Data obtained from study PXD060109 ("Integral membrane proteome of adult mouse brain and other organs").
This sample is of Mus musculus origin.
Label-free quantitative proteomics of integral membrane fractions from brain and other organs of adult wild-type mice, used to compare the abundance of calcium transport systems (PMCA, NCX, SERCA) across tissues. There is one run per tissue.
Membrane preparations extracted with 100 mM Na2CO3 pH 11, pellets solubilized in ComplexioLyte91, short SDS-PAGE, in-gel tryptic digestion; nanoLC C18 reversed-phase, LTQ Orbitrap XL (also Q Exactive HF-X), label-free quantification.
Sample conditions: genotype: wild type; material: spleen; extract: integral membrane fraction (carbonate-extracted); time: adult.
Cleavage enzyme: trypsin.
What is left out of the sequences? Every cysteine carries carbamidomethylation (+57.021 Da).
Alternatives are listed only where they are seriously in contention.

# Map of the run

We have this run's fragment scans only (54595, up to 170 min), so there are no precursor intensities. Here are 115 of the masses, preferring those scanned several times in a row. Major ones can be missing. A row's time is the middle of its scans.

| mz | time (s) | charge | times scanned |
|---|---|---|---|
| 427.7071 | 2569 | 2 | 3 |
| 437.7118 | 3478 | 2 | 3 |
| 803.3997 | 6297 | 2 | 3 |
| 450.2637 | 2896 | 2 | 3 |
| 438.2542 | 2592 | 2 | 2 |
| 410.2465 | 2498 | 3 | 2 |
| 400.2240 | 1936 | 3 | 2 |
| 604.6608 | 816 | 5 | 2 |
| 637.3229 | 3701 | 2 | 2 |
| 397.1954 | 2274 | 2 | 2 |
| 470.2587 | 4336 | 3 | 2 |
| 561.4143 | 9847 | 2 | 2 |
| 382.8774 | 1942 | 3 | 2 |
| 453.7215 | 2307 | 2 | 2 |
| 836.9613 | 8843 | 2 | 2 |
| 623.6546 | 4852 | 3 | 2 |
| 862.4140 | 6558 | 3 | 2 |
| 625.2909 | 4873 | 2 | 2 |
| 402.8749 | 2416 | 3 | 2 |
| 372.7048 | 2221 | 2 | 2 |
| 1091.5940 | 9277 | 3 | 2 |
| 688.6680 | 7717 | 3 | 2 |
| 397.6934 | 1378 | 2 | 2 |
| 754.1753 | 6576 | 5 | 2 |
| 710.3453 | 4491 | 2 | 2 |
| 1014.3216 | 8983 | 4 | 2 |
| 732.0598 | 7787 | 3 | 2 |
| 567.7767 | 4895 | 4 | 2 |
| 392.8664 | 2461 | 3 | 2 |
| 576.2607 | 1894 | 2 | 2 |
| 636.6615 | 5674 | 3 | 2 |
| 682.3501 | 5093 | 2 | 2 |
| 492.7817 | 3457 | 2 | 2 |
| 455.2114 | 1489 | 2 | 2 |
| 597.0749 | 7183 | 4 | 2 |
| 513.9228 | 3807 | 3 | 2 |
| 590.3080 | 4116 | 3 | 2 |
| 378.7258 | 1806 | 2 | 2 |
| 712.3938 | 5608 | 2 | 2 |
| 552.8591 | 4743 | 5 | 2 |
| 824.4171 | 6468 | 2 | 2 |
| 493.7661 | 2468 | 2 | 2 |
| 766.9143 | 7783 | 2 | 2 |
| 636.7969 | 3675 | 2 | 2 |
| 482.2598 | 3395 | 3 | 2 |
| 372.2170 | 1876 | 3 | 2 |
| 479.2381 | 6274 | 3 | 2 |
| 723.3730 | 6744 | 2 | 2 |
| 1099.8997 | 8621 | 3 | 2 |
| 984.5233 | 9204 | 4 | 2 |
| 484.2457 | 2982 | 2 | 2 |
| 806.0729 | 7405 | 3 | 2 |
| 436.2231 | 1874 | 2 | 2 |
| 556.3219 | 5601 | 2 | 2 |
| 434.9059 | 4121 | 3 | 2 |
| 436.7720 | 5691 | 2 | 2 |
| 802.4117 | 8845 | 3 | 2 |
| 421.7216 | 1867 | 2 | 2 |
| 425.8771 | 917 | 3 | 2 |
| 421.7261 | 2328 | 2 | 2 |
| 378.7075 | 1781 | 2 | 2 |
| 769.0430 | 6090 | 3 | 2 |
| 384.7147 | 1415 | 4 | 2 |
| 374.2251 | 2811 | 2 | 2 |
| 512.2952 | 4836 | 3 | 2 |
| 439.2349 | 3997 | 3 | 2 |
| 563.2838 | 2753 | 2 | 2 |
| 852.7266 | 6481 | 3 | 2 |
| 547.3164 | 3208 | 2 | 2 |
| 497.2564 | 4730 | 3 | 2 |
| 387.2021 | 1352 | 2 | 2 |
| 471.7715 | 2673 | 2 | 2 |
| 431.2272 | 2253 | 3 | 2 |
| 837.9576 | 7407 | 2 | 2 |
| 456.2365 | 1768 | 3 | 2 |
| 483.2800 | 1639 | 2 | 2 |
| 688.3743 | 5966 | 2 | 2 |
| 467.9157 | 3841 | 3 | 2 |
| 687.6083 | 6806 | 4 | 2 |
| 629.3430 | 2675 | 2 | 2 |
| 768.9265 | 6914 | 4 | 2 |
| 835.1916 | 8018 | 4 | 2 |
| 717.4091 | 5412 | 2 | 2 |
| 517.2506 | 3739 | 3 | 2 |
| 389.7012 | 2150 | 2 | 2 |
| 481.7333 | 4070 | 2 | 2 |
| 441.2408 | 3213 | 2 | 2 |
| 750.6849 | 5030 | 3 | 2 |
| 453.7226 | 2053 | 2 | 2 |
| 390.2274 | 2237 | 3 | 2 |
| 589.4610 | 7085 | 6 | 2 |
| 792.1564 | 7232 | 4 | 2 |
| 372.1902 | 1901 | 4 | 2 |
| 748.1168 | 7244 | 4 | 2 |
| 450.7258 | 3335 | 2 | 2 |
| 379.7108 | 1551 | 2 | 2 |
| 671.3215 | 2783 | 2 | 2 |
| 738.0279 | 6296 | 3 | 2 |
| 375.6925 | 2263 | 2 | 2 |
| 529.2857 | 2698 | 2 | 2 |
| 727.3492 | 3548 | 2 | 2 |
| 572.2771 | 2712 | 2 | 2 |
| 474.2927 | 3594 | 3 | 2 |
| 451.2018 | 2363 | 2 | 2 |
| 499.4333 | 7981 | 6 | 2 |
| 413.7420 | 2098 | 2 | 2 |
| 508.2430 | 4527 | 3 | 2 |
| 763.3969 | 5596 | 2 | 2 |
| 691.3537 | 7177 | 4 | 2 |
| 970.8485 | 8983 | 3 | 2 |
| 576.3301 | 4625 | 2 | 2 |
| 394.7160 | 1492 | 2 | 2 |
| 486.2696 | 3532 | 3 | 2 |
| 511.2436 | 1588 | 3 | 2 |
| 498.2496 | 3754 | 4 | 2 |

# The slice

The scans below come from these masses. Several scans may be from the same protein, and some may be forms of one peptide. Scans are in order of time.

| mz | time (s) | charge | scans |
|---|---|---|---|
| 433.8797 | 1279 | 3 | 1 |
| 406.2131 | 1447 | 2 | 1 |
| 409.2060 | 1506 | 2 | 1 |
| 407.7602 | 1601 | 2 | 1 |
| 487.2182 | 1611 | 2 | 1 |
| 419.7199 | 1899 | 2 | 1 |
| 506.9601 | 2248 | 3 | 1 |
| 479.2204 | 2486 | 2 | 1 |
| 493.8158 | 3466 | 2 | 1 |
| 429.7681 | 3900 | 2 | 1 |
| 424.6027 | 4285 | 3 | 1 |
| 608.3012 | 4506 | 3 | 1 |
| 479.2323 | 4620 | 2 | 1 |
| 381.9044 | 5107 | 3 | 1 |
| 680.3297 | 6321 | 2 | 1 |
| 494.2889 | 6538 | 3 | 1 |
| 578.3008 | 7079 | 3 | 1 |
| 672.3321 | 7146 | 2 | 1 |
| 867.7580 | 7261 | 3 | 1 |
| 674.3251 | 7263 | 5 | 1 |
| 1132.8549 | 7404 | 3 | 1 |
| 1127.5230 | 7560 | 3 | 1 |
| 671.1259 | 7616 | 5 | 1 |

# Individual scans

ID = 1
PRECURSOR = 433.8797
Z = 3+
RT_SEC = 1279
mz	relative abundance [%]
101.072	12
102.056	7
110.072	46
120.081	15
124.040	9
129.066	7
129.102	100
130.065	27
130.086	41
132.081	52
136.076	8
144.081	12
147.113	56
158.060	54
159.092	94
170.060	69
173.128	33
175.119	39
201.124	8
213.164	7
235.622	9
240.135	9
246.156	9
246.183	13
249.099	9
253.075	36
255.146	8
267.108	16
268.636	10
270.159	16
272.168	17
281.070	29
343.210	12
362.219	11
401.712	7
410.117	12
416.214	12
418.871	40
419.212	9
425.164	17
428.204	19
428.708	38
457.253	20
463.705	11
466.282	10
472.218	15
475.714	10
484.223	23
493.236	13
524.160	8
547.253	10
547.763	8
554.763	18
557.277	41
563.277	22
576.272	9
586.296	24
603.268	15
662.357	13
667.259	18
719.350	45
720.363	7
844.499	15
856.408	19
Peak labels: y1-H2O+ at 129.102; imm. W at 159.092; y1+ at 147.113; imm. H at 110.072; y6+ at 719.350; y1-NH3+ at 130.086; y9++ at 557.277; y7++ at 428.708; y8-H2O++ at 484.223; b4-H2O+ at 563.277; y7+ at 856.408; p-NH3+++ at 428.204; y8++ at 493.236; y2+ at 246.183; imm. Q at 101.072; b7++ at 463.705; imm. E at 102.056
First choice: WKEHGCQQVK [99%]

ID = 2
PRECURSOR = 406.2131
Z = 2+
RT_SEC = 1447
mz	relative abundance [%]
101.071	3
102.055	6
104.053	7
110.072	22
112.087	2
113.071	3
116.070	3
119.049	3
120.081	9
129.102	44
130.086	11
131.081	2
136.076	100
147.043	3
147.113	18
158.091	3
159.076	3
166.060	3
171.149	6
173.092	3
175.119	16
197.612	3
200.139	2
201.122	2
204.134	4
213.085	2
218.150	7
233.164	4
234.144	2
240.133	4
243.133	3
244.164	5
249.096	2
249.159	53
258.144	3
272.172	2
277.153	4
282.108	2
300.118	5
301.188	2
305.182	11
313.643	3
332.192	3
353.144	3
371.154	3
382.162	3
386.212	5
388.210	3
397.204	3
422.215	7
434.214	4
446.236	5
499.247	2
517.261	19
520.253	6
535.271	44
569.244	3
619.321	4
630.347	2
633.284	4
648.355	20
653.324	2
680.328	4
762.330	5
Peak labels: imm. Y at 136.076; a2+ at 249.159; y5+ at 535.271; y1-H2O+ at 129.102; y6+ at 648.355; y5-H2O+ at 517.261; y1+ at 147.113; y3+ at 305.182; y1-NH3+ at 130.086; y2+ at 218.150; imm. E at 102.055; b2+ at 277.153; p-H2O++ at 397.204; internal SA at 159.076; internal IE at 243.133; y6-H2O+ at 630.347; y2-H2O+ at 200.139; y2-NH3+ at 201.122; internal SA-CO at 131.081
First choice: YIETSAK [65%]; alternatively YLETSAK [30%]
I/L variants: identical fragment masses.

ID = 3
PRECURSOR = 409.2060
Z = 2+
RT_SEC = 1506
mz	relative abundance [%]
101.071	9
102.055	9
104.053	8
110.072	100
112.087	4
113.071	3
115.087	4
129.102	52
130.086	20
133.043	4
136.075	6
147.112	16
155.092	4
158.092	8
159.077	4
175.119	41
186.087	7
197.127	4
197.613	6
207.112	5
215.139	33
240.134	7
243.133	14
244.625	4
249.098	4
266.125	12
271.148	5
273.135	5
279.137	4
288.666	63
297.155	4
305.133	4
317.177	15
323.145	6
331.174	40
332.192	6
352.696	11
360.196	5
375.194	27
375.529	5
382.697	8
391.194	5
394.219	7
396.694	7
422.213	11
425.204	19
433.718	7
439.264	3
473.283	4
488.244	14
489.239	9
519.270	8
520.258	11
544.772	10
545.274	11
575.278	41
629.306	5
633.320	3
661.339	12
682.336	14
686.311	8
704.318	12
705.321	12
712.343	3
Peak labels: y1+ at 175.119; y5+ at 575.278; a2+ at 215.139; b2+ at 243.133; y4+ at 488.244; y6+ at 704.318; imm. E at 102.055; y1-NH3+ at 158.092; y6-H2O+ at 686.311; y3+ at 391.194; y5-H2O++ at 279.137; imm. R-NH3 at 112.087; y4++ at 244.625
First choice: LESPSER [99%]

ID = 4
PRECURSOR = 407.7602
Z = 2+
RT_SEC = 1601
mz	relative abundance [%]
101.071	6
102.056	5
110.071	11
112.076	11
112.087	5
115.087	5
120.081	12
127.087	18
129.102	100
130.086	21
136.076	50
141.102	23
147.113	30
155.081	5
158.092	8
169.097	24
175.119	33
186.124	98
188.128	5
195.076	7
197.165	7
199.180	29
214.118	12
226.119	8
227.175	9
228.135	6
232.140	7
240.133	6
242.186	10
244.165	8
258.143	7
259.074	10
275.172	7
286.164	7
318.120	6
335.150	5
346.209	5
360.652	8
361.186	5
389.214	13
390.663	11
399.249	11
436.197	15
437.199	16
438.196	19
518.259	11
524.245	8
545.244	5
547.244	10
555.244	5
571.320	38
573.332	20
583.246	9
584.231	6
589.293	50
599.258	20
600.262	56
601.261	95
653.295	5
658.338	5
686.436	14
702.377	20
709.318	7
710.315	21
Peak labels: y1-H2O+ at 129.102; y1+ at 147.113; y1-NH3+ at 130.086; y5+ at 573.332; p-NH3++ at 399.249; b2+ at 242.186; y2+ at 275.172; y2-NH3+ at 258.143; imm. Q at 101.071; y3+ at 346.209
First choice: KLNLAQK [90%]

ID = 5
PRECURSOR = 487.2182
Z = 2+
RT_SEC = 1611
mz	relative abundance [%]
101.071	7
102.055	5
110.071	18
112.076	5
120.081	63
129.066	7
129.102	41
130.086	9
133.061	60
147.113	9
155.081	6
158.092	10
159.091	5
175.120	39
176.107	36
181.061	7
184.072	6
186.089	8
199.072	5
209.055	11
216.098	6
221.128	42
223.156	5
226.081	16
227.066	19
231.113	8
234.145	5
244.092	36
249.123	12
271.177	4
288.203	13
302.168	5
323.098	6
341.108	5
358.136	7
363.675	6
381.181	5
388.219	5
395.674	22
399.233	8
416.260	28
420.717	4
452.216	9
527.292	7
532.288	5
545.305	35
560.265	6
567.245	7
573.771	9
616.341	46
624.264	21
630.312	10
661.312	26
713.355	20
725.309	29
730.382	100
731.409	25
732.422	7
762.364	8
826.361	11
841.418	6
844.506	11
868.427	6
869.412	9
Peak labels: imm. F at 120.081; a2+ at 221.128; y1-H2O+ at 129.102; y7+ at 725.309; y7-CH4SO+ at 661.312; y6+ at 624.264; b2+ at 249.123; y8+ at 826.361; y4+ at 452.216; y1+ at 147.113; y1-NH3+ at 130.086; y8-CH4SO+ at 762.364; b2-H2O+ at 231.113; y5+ at 567.245; y6-CH4SO+ at 560.265; y3+ at 381.181; y4-CH4SO+ at 388.219; y2+ at 234.145
First choice: FTTGDAM[Oxidation]SK [99%]
Probably co-isolated: DQNAEQIR, charge 2, m/z 487.24; its peaks: y1+ at 175.120; b2+ at 244.092; y2+ at 288.203; b3+ at 358.136; y3+ at 416.260; y4+ at 545.305; y5+ at 616.341; y6+ at 730.382

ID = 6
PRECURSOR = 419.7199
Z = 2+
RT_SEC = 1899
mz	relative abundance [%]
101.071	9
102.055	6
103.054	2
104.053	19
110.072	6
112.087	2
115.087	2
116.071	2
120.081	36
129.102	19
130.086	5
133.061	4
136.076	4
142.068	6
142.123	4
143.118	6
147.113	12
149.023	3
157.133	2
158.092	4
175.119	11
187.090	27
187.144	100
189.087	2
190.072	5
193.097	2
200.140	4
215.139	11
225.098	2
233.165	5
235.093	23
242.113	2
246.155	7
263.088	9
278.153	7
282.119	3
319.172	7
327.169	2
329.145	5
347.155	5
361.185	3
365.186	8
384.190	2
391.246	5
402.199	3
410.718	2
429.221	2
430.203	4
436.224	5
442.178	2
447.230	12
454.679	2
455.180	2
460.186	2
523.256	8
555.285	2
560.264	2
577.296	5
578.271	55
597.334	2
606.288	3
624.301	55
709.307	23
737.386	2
Peak labels: a2+ at 187.144; y6+ at 624.301; y1-H2O+ at 129.102; imm. M at 104.053; y1+ at 147.113; b2+ at 215.139; y3+ at 365.186; y5+ at 523.256; y2+ at 278.153; internal TSAS at 347.155; y4+ at 436.224; y1-NH3+ at 130.086; y6-H2O+ at 606.288; y7+ at 737.386; p-H2O++ at 410.718
First choice: TITSASMK [99%]
Probably co-isolated: MMMQSGR, charge 2, m/z 420.68; its peaks: y1+ at 175.119; b2+ at 263.088; y3+ at 319.172; y4+ at 447.230; y5+ at 578.271; y6+ at 709.307

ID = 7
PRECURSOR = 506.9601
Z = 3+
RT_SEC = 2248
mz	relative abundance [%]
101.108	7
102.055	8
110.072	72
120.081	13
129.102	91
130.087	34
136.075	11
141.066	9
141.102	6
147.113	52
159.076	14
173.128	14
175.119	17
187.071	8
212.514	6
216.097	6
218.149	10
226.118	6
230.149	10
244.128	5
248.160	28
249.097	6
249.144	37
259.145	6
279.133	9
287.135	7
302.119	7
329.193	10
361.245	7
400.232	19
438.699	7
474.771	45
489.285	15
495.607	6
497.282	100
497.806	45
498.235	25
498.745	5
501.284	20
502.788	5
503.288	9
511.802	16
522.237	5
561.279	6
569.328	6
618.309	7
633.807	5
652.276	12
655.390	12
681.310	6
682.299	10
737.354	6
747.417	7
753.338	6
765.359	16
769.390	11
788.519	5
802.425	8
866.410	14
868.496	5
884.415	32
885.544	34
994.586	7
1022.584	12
Peak labels: y5+ at 497.282; imm. H at 110.072; y5++ at 249.144; b7+ at 885.544; p-NH3+++ at 501.284; y4+ at 400.232; y1+ at 175.119; b8++ at 511.802; b8+ at 1022.584; imm. Y at 136.075; y3+ at 329.193; b8-NH3++ at 503.288; a1+ at 101.108; internal PAG at 226.118; b8-H2O++ at 502.788; b7-NH3+ at 868.496
First choice: KLRPLYNHPAGPR [90%]

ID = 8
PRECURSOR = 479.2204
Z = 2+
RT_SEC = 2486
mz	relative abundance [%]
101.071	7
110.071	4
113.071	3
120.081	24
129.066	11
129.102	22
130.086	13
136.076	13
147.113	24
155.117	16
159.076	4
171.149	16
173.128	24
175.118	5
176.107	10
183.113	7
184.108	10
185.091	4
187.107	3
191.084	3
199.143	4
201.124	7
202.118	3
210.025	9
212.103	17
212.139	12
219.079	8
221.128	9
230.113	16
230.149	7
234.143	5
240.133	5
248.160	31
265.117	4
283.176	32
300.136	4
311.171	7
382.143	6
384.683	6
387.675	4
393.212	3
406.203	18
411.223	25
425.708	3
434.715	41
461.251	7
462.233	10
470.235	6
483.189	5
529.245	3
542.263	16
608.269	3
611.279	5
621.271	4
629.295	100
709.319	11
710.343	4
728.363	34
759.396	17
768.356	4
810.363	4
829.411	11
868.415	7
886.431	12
Against scan 5, the neutral mass is about 16.00 Da lighter. The peaks in common include scan 5's y1+ and y2+. Moved by the same mass: that scan's y6+ to 608.269, y7+ to 709.319, y8+ to 810.363.
Peak labels: imm. F at 120.081; y1+ at 147.113; y1-H2O+ at 129.102; y1-NH3+ at 130.086; y7+ at 709.319; a2+ at 221.128; y2+ at 234.143; y8+ at 810.363; y6+ at 608.269
First choice: FTTGDAMSK [90%]
Probably co-isolated: AGTVSMYTK, charge 2, m/z 479.24; its peaks: b2+ at 129.066; b3+ at 230.113; y2+ at 248.160; y3+ at 411.223; y4+ at 542.263; y5+ at 629.295; y6+ at 728.363; y7+ at 829.411; y8+ at 886.431

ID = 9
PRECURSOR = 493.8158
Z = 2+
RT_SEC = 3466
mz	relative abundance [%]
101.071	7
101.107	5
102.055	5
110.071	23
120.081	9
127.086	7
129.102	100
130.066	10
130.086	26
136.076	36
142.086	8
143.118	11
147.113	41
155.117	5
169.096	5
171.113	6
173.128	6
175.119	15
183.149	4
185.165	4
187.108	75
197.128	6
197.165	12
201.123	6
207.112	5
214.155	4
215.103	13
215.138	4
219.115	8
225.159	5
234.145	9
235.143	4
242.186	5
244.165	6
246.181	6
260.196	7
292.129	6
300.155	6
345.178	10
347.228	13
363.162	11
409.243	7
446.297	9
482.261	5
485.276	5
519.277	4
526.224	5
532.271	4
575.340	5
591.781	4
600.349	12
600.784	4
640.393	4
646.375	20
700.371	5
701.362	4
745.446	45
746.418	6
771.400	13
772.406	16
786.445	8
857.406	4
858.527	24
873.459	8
Peak labels: y1-H2O+ at 129.102; y7+ at 745.446; y1+ at 147.113; y1-NH3+ at 130.086; y8+ at 858.527; y6+ at 646.375; y3+ at 347.228; y4+ at 446.297; y2+ at 260.196; internal VAE at 300.155; imm. E at 102.055; b2-NH3+ at 225.159; b2+ at 242.186; y5+ at 575.340; a1+ at 101.107; y4-NH3++ at 215.138
First choice: KLVAEVSLK [99%]

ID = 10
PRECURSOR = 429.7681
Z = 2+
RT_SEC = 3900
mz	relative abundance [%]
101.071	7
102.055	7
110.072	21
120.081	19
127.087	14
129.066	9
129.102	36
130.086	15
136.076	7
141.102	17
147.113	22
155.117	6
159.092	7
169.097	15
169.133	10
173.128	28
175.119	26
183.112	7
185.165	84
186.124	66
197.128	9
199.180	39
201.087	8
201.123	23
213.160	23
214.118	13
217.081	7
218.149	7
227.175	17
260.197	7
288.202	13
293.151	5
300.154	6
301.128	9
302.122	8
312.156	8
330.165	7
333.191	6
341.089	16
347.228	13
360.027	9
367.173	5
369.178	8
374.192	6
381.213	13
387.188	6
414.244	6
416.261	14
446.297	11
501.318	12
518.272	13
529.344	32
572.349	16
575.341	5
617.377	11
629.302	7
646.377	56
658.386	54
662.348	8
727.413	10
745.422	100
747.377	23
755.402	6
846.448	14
Against scan 9, this peptide measures about 128.10 Da lighter. Recurring here: scan 9's y1+, y2+, y3+, y4+, y5+ and y6+.
Peak labels: a2+ at 185.165; y6+ at 646.377; y1-H2O+ at 129.102; b2+ at 213.160; y1+ at 147.113; y1-NH3+ at 130.086; y3+ at 347.228; y4+ at 446.297; imm. E at 102.055; y2+ at 260.197; internal AEVS at 387.188; internal VAE at 300.154; y5+ at 575.341
First choice: LVAEVSLK [99%]
Probably co-isolated: LSELQLR, charge 2, m/z 429.76; its peaks: y1+ at 175.119; b2+ at 201.123; y2+ at 288.202; b3+ at 330.165; y3+ at 416.261; y4+ at 529.344; y5+ at 658.386; y6+ at 745.422

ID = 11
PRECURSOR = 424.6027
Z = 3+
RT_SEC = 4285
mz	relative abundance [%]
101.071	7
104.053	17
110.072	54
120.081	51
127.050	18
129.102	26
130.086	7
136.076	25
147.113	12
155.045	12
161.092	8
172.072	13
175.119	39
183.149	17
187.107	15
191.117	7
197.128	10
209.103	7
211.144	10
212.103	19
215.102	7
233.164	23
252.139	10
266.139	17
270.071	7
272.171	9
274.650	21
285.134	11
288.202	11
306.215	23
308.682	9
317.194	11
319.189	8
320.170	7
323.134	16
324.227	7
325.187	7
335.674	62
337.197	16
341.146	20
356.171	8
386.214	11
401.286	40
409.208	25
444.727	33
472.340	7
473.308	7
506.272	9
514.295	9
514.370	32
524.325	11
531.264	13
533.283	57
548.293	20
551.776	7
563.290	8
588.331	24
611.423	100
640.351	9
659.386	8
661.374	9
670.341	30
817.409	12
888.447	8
Peak labels: y5+ at 611.423; imm. H at 110.072; y3+ at 401.286; y1+ at 175.119; y4+ at 514.370; y5++ at 306.215; b5++ at 274.650; b5+ at 548.293; b5-NH3++ at 266.139; b3+ at 337.197; b5-NH3+ at 531.264; y2+ at 288.202; b6+ at 661.374; b3-H2O+ at 319.189; internal LPI at 324.227; internal PNL at 325.187; b3-NH3+ at 320.170
First choice: KAHPNLPILIR [99%]
Probably co-isolated: GNDVAFHFNPR, charge 3, m/z 425.21; its peaks: b2+ at 172.072; y2+ at 272.171; y3+ at 386.214; y4+ at 533.283; y5+ at 670.341; y6+ at 817.409; y7+ at 888.447

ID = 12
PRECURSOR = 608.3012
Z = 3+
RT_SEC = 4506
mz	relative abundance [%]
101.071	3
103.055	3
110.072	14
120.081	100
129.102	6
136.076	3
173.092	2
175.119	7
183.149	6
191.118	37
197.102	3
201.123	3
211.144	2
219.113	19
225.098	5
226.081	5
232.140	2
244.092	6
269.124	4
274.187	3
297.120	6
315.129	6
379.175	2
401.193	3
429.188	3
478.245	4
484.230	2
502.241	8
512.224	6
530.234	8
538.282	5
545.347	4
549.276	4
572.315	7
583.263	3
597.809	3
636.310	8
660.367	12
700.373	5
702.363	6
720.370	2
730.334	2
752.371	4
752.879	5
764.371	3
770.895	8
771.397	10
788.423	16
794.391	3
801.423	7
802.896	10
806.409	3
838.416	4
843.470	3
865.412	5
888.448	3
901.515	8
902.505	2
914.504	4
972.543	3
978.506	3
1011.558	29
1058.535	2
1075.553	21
Peak labels: imm. F at 120.081; a2+ at 191.118; y10-CH4SO+ at 1011.558; y10+ at 1075.553; b2+ at 219.113; imm. H at 110.072; y15++ at 802.896; y15-CH4SO++ isotope at 771.397; y6+ at 636.310; y15-CH4SO++ at 770.895; y1+ at 175.119; y6-CH4SO+ at 572.315; y8-CH4SO+ at 801.423; internal PL-CO at 183.149; y14++ isotope at 752.879; internal SH at 225.098; y10++ at 538.282; y7-CH4SO+ at 700.373; y8+ at 865.412; y4+ at 478.245; y5+ at 549.276; y14++ at 752.371; y16++ at 838.416; y9-CH4SO+ at 914.504; internal GFSH at 429.188; imm. Q at 101.071; y9+ at 978.506; y15-NH3++ at 794.391; y7+ at 764.371; y11-H2O++ at 597.809; internal SH-CO at 197.102; internal AT at 173.092; b7-H2O+ at 730.334; internal PL at 211.144; y2+ at 232.140; y10-NH3+ at 1058.535; y3+ at 379.175; y14-CH4SO++ at 720.370
First choice: FATGFSHPLTQSAVM[Oxidation]GR [99%]

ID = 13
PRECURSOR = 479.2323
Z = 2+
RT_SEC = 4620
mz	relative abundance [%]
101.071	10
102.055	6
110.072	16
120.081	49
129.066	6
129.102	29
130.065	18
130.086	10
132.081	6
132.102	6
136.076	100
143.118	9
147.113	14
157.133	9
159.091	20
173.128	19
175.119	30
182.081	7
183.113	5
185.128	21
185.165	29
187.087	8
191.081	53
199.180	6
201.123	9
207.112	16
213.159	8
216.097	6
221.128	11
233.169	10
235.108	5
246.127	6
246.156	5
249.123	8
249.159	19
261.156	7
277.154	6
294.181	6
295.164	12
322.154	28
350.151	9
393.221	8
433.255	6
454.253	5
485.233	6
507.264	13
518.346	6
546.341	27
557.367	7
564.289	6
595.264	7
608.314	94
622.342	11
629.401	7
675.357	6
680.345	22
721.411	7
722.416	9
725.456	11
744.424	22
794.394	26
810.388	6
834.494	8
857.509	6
Peak labels: imm. Y at 136.076; y5+ at 608.314; imm. F at 120.081; y1+ at 175.119; a2+ at 322.154; y6+ at 794.394; imm. W at 159.091; y4+ at 507.264; b2+ at 350.151; y3+ at 393.221; y2+ at 246.156
First choice: YWTNFAR [99%]

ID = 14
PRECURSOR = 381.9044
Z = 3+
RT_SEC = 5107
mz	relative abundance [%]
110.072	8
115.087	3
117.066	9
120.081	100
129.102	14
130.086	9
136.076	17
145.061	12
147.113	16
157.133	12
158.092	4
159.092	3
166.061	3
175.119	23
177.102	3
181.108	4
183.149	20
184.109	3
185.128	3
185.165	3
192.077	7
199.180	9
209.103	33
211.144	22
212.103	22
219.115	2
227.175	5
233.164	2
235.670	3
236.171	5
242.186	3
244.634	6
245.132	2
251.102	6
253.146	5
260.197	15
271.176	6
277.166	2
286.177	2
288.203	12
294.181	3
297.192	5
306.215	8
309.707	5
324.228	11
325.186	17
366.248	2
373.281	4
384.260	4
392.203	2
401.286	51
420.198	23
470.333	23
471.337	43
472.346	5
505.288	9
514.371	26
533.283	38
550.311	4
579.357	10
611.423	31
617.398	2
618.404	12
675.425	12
Relative to scan 11, this peptide measures about 128.09 Da lighter. The peaks in common include scan 11's y1+, y2+, y3+, y4+, y5+ and y5++. Moved by the same mass: scan 11's b3+ to 209.103 (b2+ here), b5+ to 420.198 (b4+ here), b6+ to 533.283 (b5+ here).
Peak labels: y3+ at 401.286; b5+ at 533.283; b2+ at 209.103; y5+ at 611.423; y4+ at 514.371; y1+ at 175.119; b4+ at 420.198; internal PNL at 325.186; y2+ at 288.203; internal LPI at 324.228; a5+ at 505.288; y5++ at 306.215; imm. H at 110.072; y2-NH3+ at 271.176; a2+ at 181.108; y3-NH3+ at 384.260; y1-NH3+ at 158.092; a4+ at 392.203
First choice: AHPNLPILIR [99%]

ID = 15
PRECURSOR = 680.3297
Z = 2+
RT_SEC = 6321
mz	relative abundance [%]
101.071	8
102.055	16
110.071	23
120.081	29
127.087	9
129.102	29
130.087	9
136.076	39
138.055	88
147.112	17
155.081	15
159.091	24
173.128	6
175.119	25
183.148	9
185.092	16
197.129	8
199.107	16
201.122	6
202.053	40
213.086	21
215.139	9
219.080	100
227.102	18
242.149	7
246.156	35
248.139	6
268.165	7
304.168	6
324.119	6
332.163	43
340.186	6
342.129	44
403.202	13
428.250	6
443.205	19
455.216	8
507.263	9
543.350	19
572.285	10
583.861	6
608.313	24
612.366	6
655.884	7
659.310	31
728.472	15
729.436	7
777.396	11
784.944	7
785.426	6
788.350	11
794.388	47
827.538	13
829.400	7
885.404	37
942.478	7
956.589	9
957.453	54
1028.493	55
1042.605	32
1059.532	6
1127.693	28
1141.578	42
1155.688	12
Compared with scan 13, the neutral mass is about 402.19 Da heavier. Recurring here: scan 13's y1+, y2+, y4+, y5+ and y6+.
Peak labels: b2+ at 219.080; y8+ at 1028.493; y7+ at 957.453; y6+ at 794.388; b3+ at 332.163; y9+ at 1141.578; imm. Y at 136.076; y2+ at 246.156; imm. F at 120.081; y1+ at 175.119; imm. W at 159.091; y5+ at 608.313; b2-CH4SO+ at 155.081; b4+ at 403.202; y4+ at 507.263; b3-CH4SO+ at 268.165; a3+ at 304.168
First choice: AM[Oxidation]IAYWTNFAR [99%]
Probably co-isolated: FTSLRPLLGGIPESGGPDAR, charge 3, m/z 680.70; its peaks: y7+ at 659.310; y8+ at 788.350; y9+ at 885.404; b10+ at 1042.605; b11+ at 1155.688

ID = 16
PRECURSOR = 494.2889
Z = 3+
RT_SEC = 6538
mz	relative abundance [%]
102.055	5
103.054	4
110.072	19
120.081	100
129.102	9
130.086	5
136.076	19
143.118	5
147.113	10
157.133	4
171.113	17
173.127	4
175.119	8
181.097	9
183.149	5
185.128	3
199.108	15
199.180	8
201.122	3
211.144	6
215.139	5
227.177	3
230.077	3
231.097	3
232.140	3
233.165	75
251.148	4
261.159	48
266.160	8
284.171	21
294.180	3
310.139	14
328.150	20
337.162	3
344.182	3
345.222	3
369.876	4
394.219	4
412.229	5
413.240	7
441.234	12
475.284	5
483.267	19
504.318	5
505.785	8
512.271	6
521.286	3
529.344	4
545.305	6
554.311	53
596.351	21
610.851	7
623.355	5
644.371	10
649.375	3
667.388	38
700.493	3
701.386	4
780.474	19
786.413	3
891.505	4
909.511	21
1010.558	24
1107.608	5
Peak labels: imm. F at 120.081; a2+ at 233.165; y10++ at 554.311; b2+ at 261.159; y6+ at 667.388; y9+ at 1010.558; y5+ at 596.351; y2+ at 284.171; y8+ at 909.511; internal PTE at 328.150; y4+ at 483.267; y7+ at 780.474; imm. H at 110.072; internal PT-CO at 171.113; internal PT at 199.108; internal PTE-H2O at 310.139; internal IPTE at 441.234; y1+ at 147.113; y1-H2O+ at 129.102; internal PT-H2O at 181.097; y9++ at 505.785; internal LI-CO at 199.180; y2-H2O+ at 266.160; y11++ at 610.851; internal IP at 211.144; y10-H2O++ at 545.305; internal PTEIA at 512.271; y3+ at 412.229; y1-NH3+ at 130.086; y10+ at 1107.608; imm. E at 102.055; internal IP-CO at 183.149; y8-H2O+ at 891.505; b6+ at 701.386; internal IA-CO at 157.133; y3-H2O+ at 394.219; y10+++ at 369.876; internal TE at 231.097; internal IA at 185.128; internal TEI at 344.182; internal LI at 227.177; internal AQH at 337.162
First choice: FLIPTEIALAQHK [99%]

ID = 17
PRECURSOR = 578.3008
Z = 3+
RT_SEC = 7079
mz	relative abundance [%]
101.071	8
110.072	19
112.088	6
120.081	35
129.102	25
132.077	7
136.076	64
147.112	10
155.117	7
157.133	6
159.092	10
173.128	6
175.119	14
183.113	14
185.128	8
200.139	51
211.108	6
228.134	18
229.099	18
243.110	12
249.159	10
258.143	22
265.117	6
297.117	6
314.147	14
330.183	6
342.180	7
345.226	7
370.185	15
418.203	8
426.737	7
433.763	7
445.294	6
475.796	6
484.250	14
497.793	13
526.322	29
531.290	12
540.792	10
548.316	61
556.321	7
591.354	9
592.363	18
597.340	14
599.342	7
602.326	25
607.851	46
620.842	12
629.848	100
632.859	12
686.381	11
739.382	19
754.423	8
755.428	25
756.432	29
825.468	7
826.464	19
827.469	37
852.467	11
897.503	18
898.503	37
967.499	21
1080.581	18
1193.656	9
Peak labels: no ion series assigned
First choice: no reliable match

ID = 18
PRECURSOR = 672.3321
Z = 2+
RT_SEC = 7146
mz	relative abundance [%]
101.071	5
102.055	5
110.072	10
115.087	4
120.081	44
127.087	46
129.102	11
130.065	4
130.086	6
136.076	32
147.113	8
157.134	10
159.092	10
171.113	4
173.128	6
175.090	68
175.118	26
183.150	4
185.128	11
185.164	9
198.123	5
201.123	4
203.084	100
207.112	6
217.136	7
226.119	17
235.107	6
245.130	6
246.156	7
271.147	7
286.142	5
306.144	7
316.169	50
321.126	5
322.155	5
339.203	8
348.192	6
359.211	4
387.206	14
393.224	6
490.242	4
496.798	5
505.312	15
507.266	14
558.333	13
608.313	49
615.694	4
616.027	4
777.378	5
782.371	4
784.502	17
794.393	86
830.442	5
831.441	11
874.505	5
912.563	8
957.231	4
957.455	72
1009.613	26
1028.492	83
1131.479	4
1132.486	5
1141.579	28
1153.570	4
Relative to scan 15, the neutral mass is about 16.00 Da lighter. Recurring here: scan 15's y1+, y2+, y4+, y5+, y6+, y7+, y8+ and y9+. Moved by the same mass: scan 15's b2+ to 203.084, b3+ to 316.169, b4+ to 387.206.
Peak labels: b2+ at 203.084; y6+ at 794.393; y8+ at 1028.492; y7+ at 957.455; a2+ at 175.090; b3+ at 316.169; y5+ at 608.313; imm. F at 120.081; imm. Y at 136.076; y9+ at 1141.579; y1+ at 175.118; y4+ at 507.266; b4+ at 387.206; internal IA at 185.128; imm. W at 159.092; internal IA-CO at 157.134; internal MI-CO at 217.136; y2+ at 246.156; internal MI at 245.130; internal AY-CO at 207.112; internal IAY at 348.192; internal AY at 235.107; y3+ at 393.224; a4+ at 359.211; y4-NH3+ at 490.242
First choice: AMIAYWTNFAR [99%]
Probably co-isolated: TSFPQILGQVVR, charge 2, m/z 672.88; its peaks: y5+ at 558.333; y7+ at 784.502; y8+ at 912.563; y9+ at 1009.613

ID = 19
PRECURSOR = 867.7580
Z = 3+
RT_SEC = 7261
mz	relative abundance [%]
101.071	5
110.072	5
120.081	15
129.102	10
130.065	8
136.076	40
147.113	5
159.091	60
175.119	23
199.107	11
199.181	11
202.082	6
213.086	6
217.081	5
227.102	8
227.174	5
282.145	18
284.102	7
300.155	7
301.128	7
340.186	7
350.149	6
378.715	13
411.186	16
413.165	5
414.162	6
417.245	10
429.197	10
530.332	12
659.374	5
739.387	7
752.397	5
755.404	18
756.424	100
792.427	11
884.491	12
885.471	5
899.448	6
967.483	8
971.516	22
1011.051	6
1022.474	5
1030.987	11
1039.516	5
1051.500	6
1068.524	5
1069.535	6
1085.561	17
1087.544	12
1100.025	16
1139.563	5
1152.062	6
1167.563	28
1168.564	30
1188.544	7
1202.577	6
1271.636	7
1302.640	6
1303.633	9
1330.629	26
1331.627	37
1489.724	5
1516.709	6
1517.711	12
Peak labels: no ion series assigned
First choice: no confident match

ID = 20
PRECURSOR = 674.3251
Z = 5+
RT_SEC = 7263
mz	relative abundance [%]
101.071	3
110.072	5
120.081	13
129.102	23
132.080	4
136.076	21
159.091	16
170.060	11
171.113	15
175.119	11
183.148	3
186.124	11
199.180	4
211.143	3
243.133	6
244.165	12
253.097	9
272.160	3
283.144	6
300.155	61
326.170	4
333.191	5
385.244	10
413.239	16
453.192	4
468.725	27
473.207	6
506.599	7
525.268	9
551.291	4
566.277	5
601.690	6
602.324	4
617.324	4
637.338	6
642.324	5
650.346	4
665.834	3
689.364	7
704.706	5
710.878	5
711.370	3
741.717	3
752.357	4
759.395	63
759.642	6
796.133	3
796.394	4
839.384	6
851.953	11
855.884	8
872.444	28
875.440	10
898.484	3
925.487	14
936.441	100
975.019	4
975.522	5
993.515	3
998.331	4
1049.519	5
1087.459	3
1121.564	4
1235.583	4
Peak labels: y13++ at 759.395; imm. Y at 136.076; imm. W at 159.091; y16++ at 925.487; imm. F at 120.081; y15++ at 851.953; y1+ at 175.119; y13+++ at 506.599; y11++ at 637.338; y18+++ at 704.706; imm. H at 110.072; internal FGK at 333.191; y12++ at 710.878; y17++ isotope at 975.522; y16+++ at 617.324; y17+++ at 650.346; y9++ at 551.291; y17++ at 975.019; imm. Q at 101.071
First choice: WM[Oxidation]GADHADDLQYVFGKPFATPLGYRPQDR [90%]
Probably co-isolated: LGELPSWIMM[Oxidation]R, charge 2, m/z 674.84; its peaks: b2+ at 171.113; b3+ at 300.155; b4+ at 413.239; y3+ at 453.192; y4+ at 566.277; y5+ at 752.357; y6+ at 839.384; y7+ at 936.441; y8+ at 1049.519; y10+ at 1235.583

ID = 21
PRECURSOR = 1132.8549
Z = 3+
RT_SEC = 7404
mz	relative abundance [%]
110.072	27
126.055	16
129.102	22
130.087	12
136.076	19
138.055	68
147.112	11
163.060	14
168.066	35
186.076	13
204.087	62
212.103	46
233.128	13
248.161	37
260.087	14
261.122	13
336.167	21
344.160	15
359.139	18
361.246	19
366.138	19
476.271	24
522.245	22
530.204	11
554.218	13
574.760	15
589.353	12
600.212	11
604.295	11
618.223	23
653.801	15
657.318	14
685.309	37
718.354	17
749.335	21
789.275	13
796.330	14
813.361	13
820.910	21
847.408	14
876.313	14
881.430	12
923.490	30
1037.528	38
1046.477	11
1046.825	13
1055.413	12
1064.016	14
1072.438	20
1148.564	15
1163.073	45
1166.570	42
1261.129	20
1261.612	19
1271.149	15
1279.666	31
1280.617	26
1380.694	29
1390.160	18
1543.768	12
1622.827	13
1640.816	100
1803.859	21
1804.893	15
Peak labels: y14+ at 1640.816; internal PN at 212.103; y19++ at 1163.073; y10+ at 1166.570; y9+ at 1037.528; y2+ at 248.161; internal PTHWY at 685.309; y11+ at 1279.666; y8+ at 923.490; y12+ at 1380.694; imm. H at 110.072; y4+ at 476.271; b6+ at 618.223; y1-H2O+ at 129.102; internal PTHW at 522.245; y15+ at 1803.859; y14++ at 820.910; internal PTH at 336.167; b11+ at 1072.438; y21++ at 1261.129; y3+ at 361.246; imm. Y at 136.076; y24++ at 1390.160; internal PNM[Oxidation] at 359.139; y10-H2O+ at 1148.564; b3+ at 260.087; y17++ at 1064.016; b9+ at 876.313; b8+ at 789.275; internal YP-CO at 233.128; internal YP at 261.122; b6-CH4SO+ at 554.218; y14-H2O+ at 1622.827; y5+ at 589.353; b11-NH3+ at 1055.413; y13+ at 1543.768; y1-NH3+ at 130.087; y1+ at 147.112; internal PYTLE at 604.295; b6-H2O+ at 600.212; internal PNM[Oxidation]GN at 530.204
First choice: SGDPNM[Oxidation]GNSPVPTHWYPYTLENGNYLDITK [99%]

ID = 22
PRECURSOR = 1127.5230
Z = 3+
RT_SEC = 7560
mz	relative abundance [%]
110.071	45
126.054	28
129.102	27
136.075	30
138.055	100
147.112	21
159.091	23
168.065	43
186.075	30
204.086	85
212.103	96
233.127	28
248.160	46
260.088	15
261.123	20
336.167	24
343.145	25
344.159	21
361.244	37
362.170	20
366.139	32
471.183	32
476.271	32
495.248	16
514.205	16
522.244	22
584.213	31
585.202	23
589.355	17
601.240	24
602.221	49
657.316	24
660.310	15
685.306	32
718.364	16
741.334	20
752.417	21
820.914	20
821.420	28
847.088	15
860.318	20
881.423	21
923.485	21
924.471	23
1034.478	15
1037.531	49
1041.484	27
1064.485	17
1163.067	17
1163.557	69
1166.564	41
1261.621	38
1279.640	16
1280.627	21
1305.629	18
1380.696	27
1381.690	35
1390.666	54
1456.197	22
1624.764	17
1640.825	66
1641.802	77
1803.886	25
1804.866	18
Relative to scan 21, the neutral mass is about 16.00 Da lighter. The peaks in common include that scan's y9+, y10+, y11+, y12+, y14+, y14++, y15+ and y19++. Moved by the same mass: that scan's b6+ to 602.221, b9+ to 860.318.
Peak labels: y14+ at 1640.825; y9+ at 1037.531; b6+ at 602.221; y2+ at 248.160; imm. H at 110.071; y10+ at 1166.564; y11-H2O+ at 1261.621; y3+ at 361.244; y12+ isotope at 1381.690; y4+ at 476.271; internal PTHWY at 685.306; b5+ at 471.183; b6-H2O+ at 584.213; imm. Y at 136.075; y14++ isotope at 821.420; y1-H2O+ at 129.102; y12+ at 1380.696; internal PNM at 343.145; y15+ at 1803.886; internal PNMGNS at 601.240; internal PTH at 336.167; imm. W at 159.091; b6-NH3+ at 585.202; internal PTHW at 522.244; internal PYT-H2O at 344.159; y8+ at 923.485; y6+ at 752.417; y1+ at 147.112; y14++ at 820.914; b9+ at 860.318; internal PYT at 362.170; y5+ at 589.355; y19++ at 1163.067; y11+ at 1279.640; internal PNMGN at 514.205; internal PVPTHW at 718.364; b3+ at 260.088
First choice: SGDPNMGNSPVPTHWYPYTLENGNYLDITK [99%]

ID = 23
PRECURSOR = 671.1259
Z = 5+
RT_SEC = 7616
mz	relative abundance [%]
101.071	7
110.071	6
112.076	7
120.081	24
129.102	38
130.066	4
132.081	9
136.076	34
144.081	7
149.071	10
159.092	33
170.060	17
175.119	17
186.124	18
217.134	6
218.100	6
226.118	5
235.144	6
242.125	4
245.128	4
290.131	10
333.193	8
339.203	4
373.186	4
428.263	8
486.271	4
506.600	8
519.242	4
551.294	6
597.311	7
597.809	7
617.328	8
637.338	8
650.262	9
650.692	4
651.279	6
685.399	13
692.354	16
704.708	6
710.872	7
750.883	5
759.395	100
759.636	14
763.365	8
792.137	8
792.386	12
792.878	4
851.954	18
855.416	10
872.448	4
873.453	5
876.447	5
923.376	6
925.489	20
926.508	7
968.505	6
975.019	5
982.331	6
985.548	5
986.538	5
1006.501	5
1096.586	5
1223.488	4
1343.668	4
Against scan 20, the neutral mass is about 16.00 Da lighter. Recurring here: that scan's y12++, y13++, y13+++, y15++, y16++, y16+++, y17++ and y18+++.
Peak labels: y13++ at 759.395; imm. Y at 136.076; imm. W at 159.092; imm. F at 120.081; y16++ at 925.489; internal GK at 186.124; y15++ at 851.954; y1+ at 175.119; a2+ at 290.131; y16+++ at 617.328; y11++ at 637.338; y13+++ at 506.600; internal FGK at 333.193; imm. Q at 101.071; y12++ at 710.872; y9++ at 551.294; y18+++ at 704.708; internal PF-CO at 217.134; imm. H at 110.071; internal PQ at 226.118; y17++ at 975.019; y13-NH3++ at 750.883; b11-NH3+ at 1223.488; internal PF at 245.128
First choice: WMGADHADDLQYVFGKPFATPLGYRPQDR [90%]

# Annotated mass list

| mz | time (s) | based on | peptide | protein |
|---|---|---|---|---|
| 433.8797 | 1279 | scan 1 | WKEHGCQQVK | Tgm2 |
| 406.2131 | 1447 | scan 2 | YIETSAK (I or L uncertain) | Hras (or a close relative) |
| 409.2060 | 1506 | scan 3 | LESPSER | Cybc1 |
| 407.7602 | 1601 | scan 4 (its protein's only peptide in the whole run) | KLNLAQK | Nub1 (rests on one peptide) |
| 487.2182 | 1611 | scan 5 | FTTGDAM[Oxidation]SK | Cotl1 |
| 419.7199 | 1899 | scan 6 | TITSASMK | Cel |
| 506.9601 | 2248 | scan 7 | KLRPLYNHPAGPR | Mpc2 |
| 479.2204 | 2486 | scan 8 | FTTGDAMSK | Cotl1 |
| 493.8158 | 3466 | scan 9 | KLVAEVSLK | Tgm2 |
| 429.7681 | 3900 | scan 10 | LVAEVSLK | Tgm2 |
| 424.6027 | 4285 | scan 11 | KAHPNLPILIR | Ndufa2 |
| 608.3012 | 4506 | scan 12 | FATGFSHPLTQSAVM[Oxidation]GR | Cybc1 |
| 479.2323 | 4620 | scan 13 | YWTNFAR | Cel (or a close relative) |
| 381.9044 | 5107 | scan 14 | AHPNLPILIR | Ndufa2 |
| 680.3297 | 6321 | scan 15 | AM[Oxidation]IAYWTNFAR | Cel |
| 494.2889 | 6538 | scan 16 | FLIPTEIALAQHK | Cel |
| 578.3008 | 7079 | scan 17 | unlabelled | - |
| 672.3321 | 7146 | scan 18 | AMIAYWTNFAR | Cel |
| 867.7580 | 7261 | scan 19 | unlabelled | - |
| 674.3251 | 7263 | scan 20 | WM[Oxidation]GADHADDLQYVFGKPFATPLGYRPQDR | Cel |
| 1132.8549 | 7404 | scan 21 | SGDPNM[Oxidation]GNSPVPTHWYPYTLENGNYLDITK | Cel |
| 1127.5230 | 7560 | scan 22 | SGDPNMGNSPVPTHWYPYTLENGNYLDITK | Cel |
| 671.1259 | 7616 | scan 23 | WMGADHADDLQYVFGKPFATPLGYRPQDR | Cel |

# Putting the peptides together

- Scans 1, 9 and 10: 3 peptides of Protein-glutamine gamma-glutamyltransferase 2 (Tgm2, P21981). These scans cover residues 264-273 and 601-609 of its 686 residues.
- Scans 3 and 12: 2 peptides of Cytochrome b-245 chaperone 1 (Cybc1, Q3TYS2). These scans cover residues 130-146 and 166-172 of its 187 residues.
- Scans 6, 13, 15, 16, 18, 20, 21, 22 and 23: 6 peptides of Bile salt-activated lipase (Cel, Q64285). These scans cover residues 413-425, 450-478 and 483-531 of its 599 residues. 1 of the peptides could also come from a close relative.
- Scans 11 and 14: 2 peptides of NADH dehydrogenase [ubiquinone] 1 alpha subcomplex subunit 2 (Ndufa2, Q9CQ75). These scans cover residues 46-56 of its 99 residues.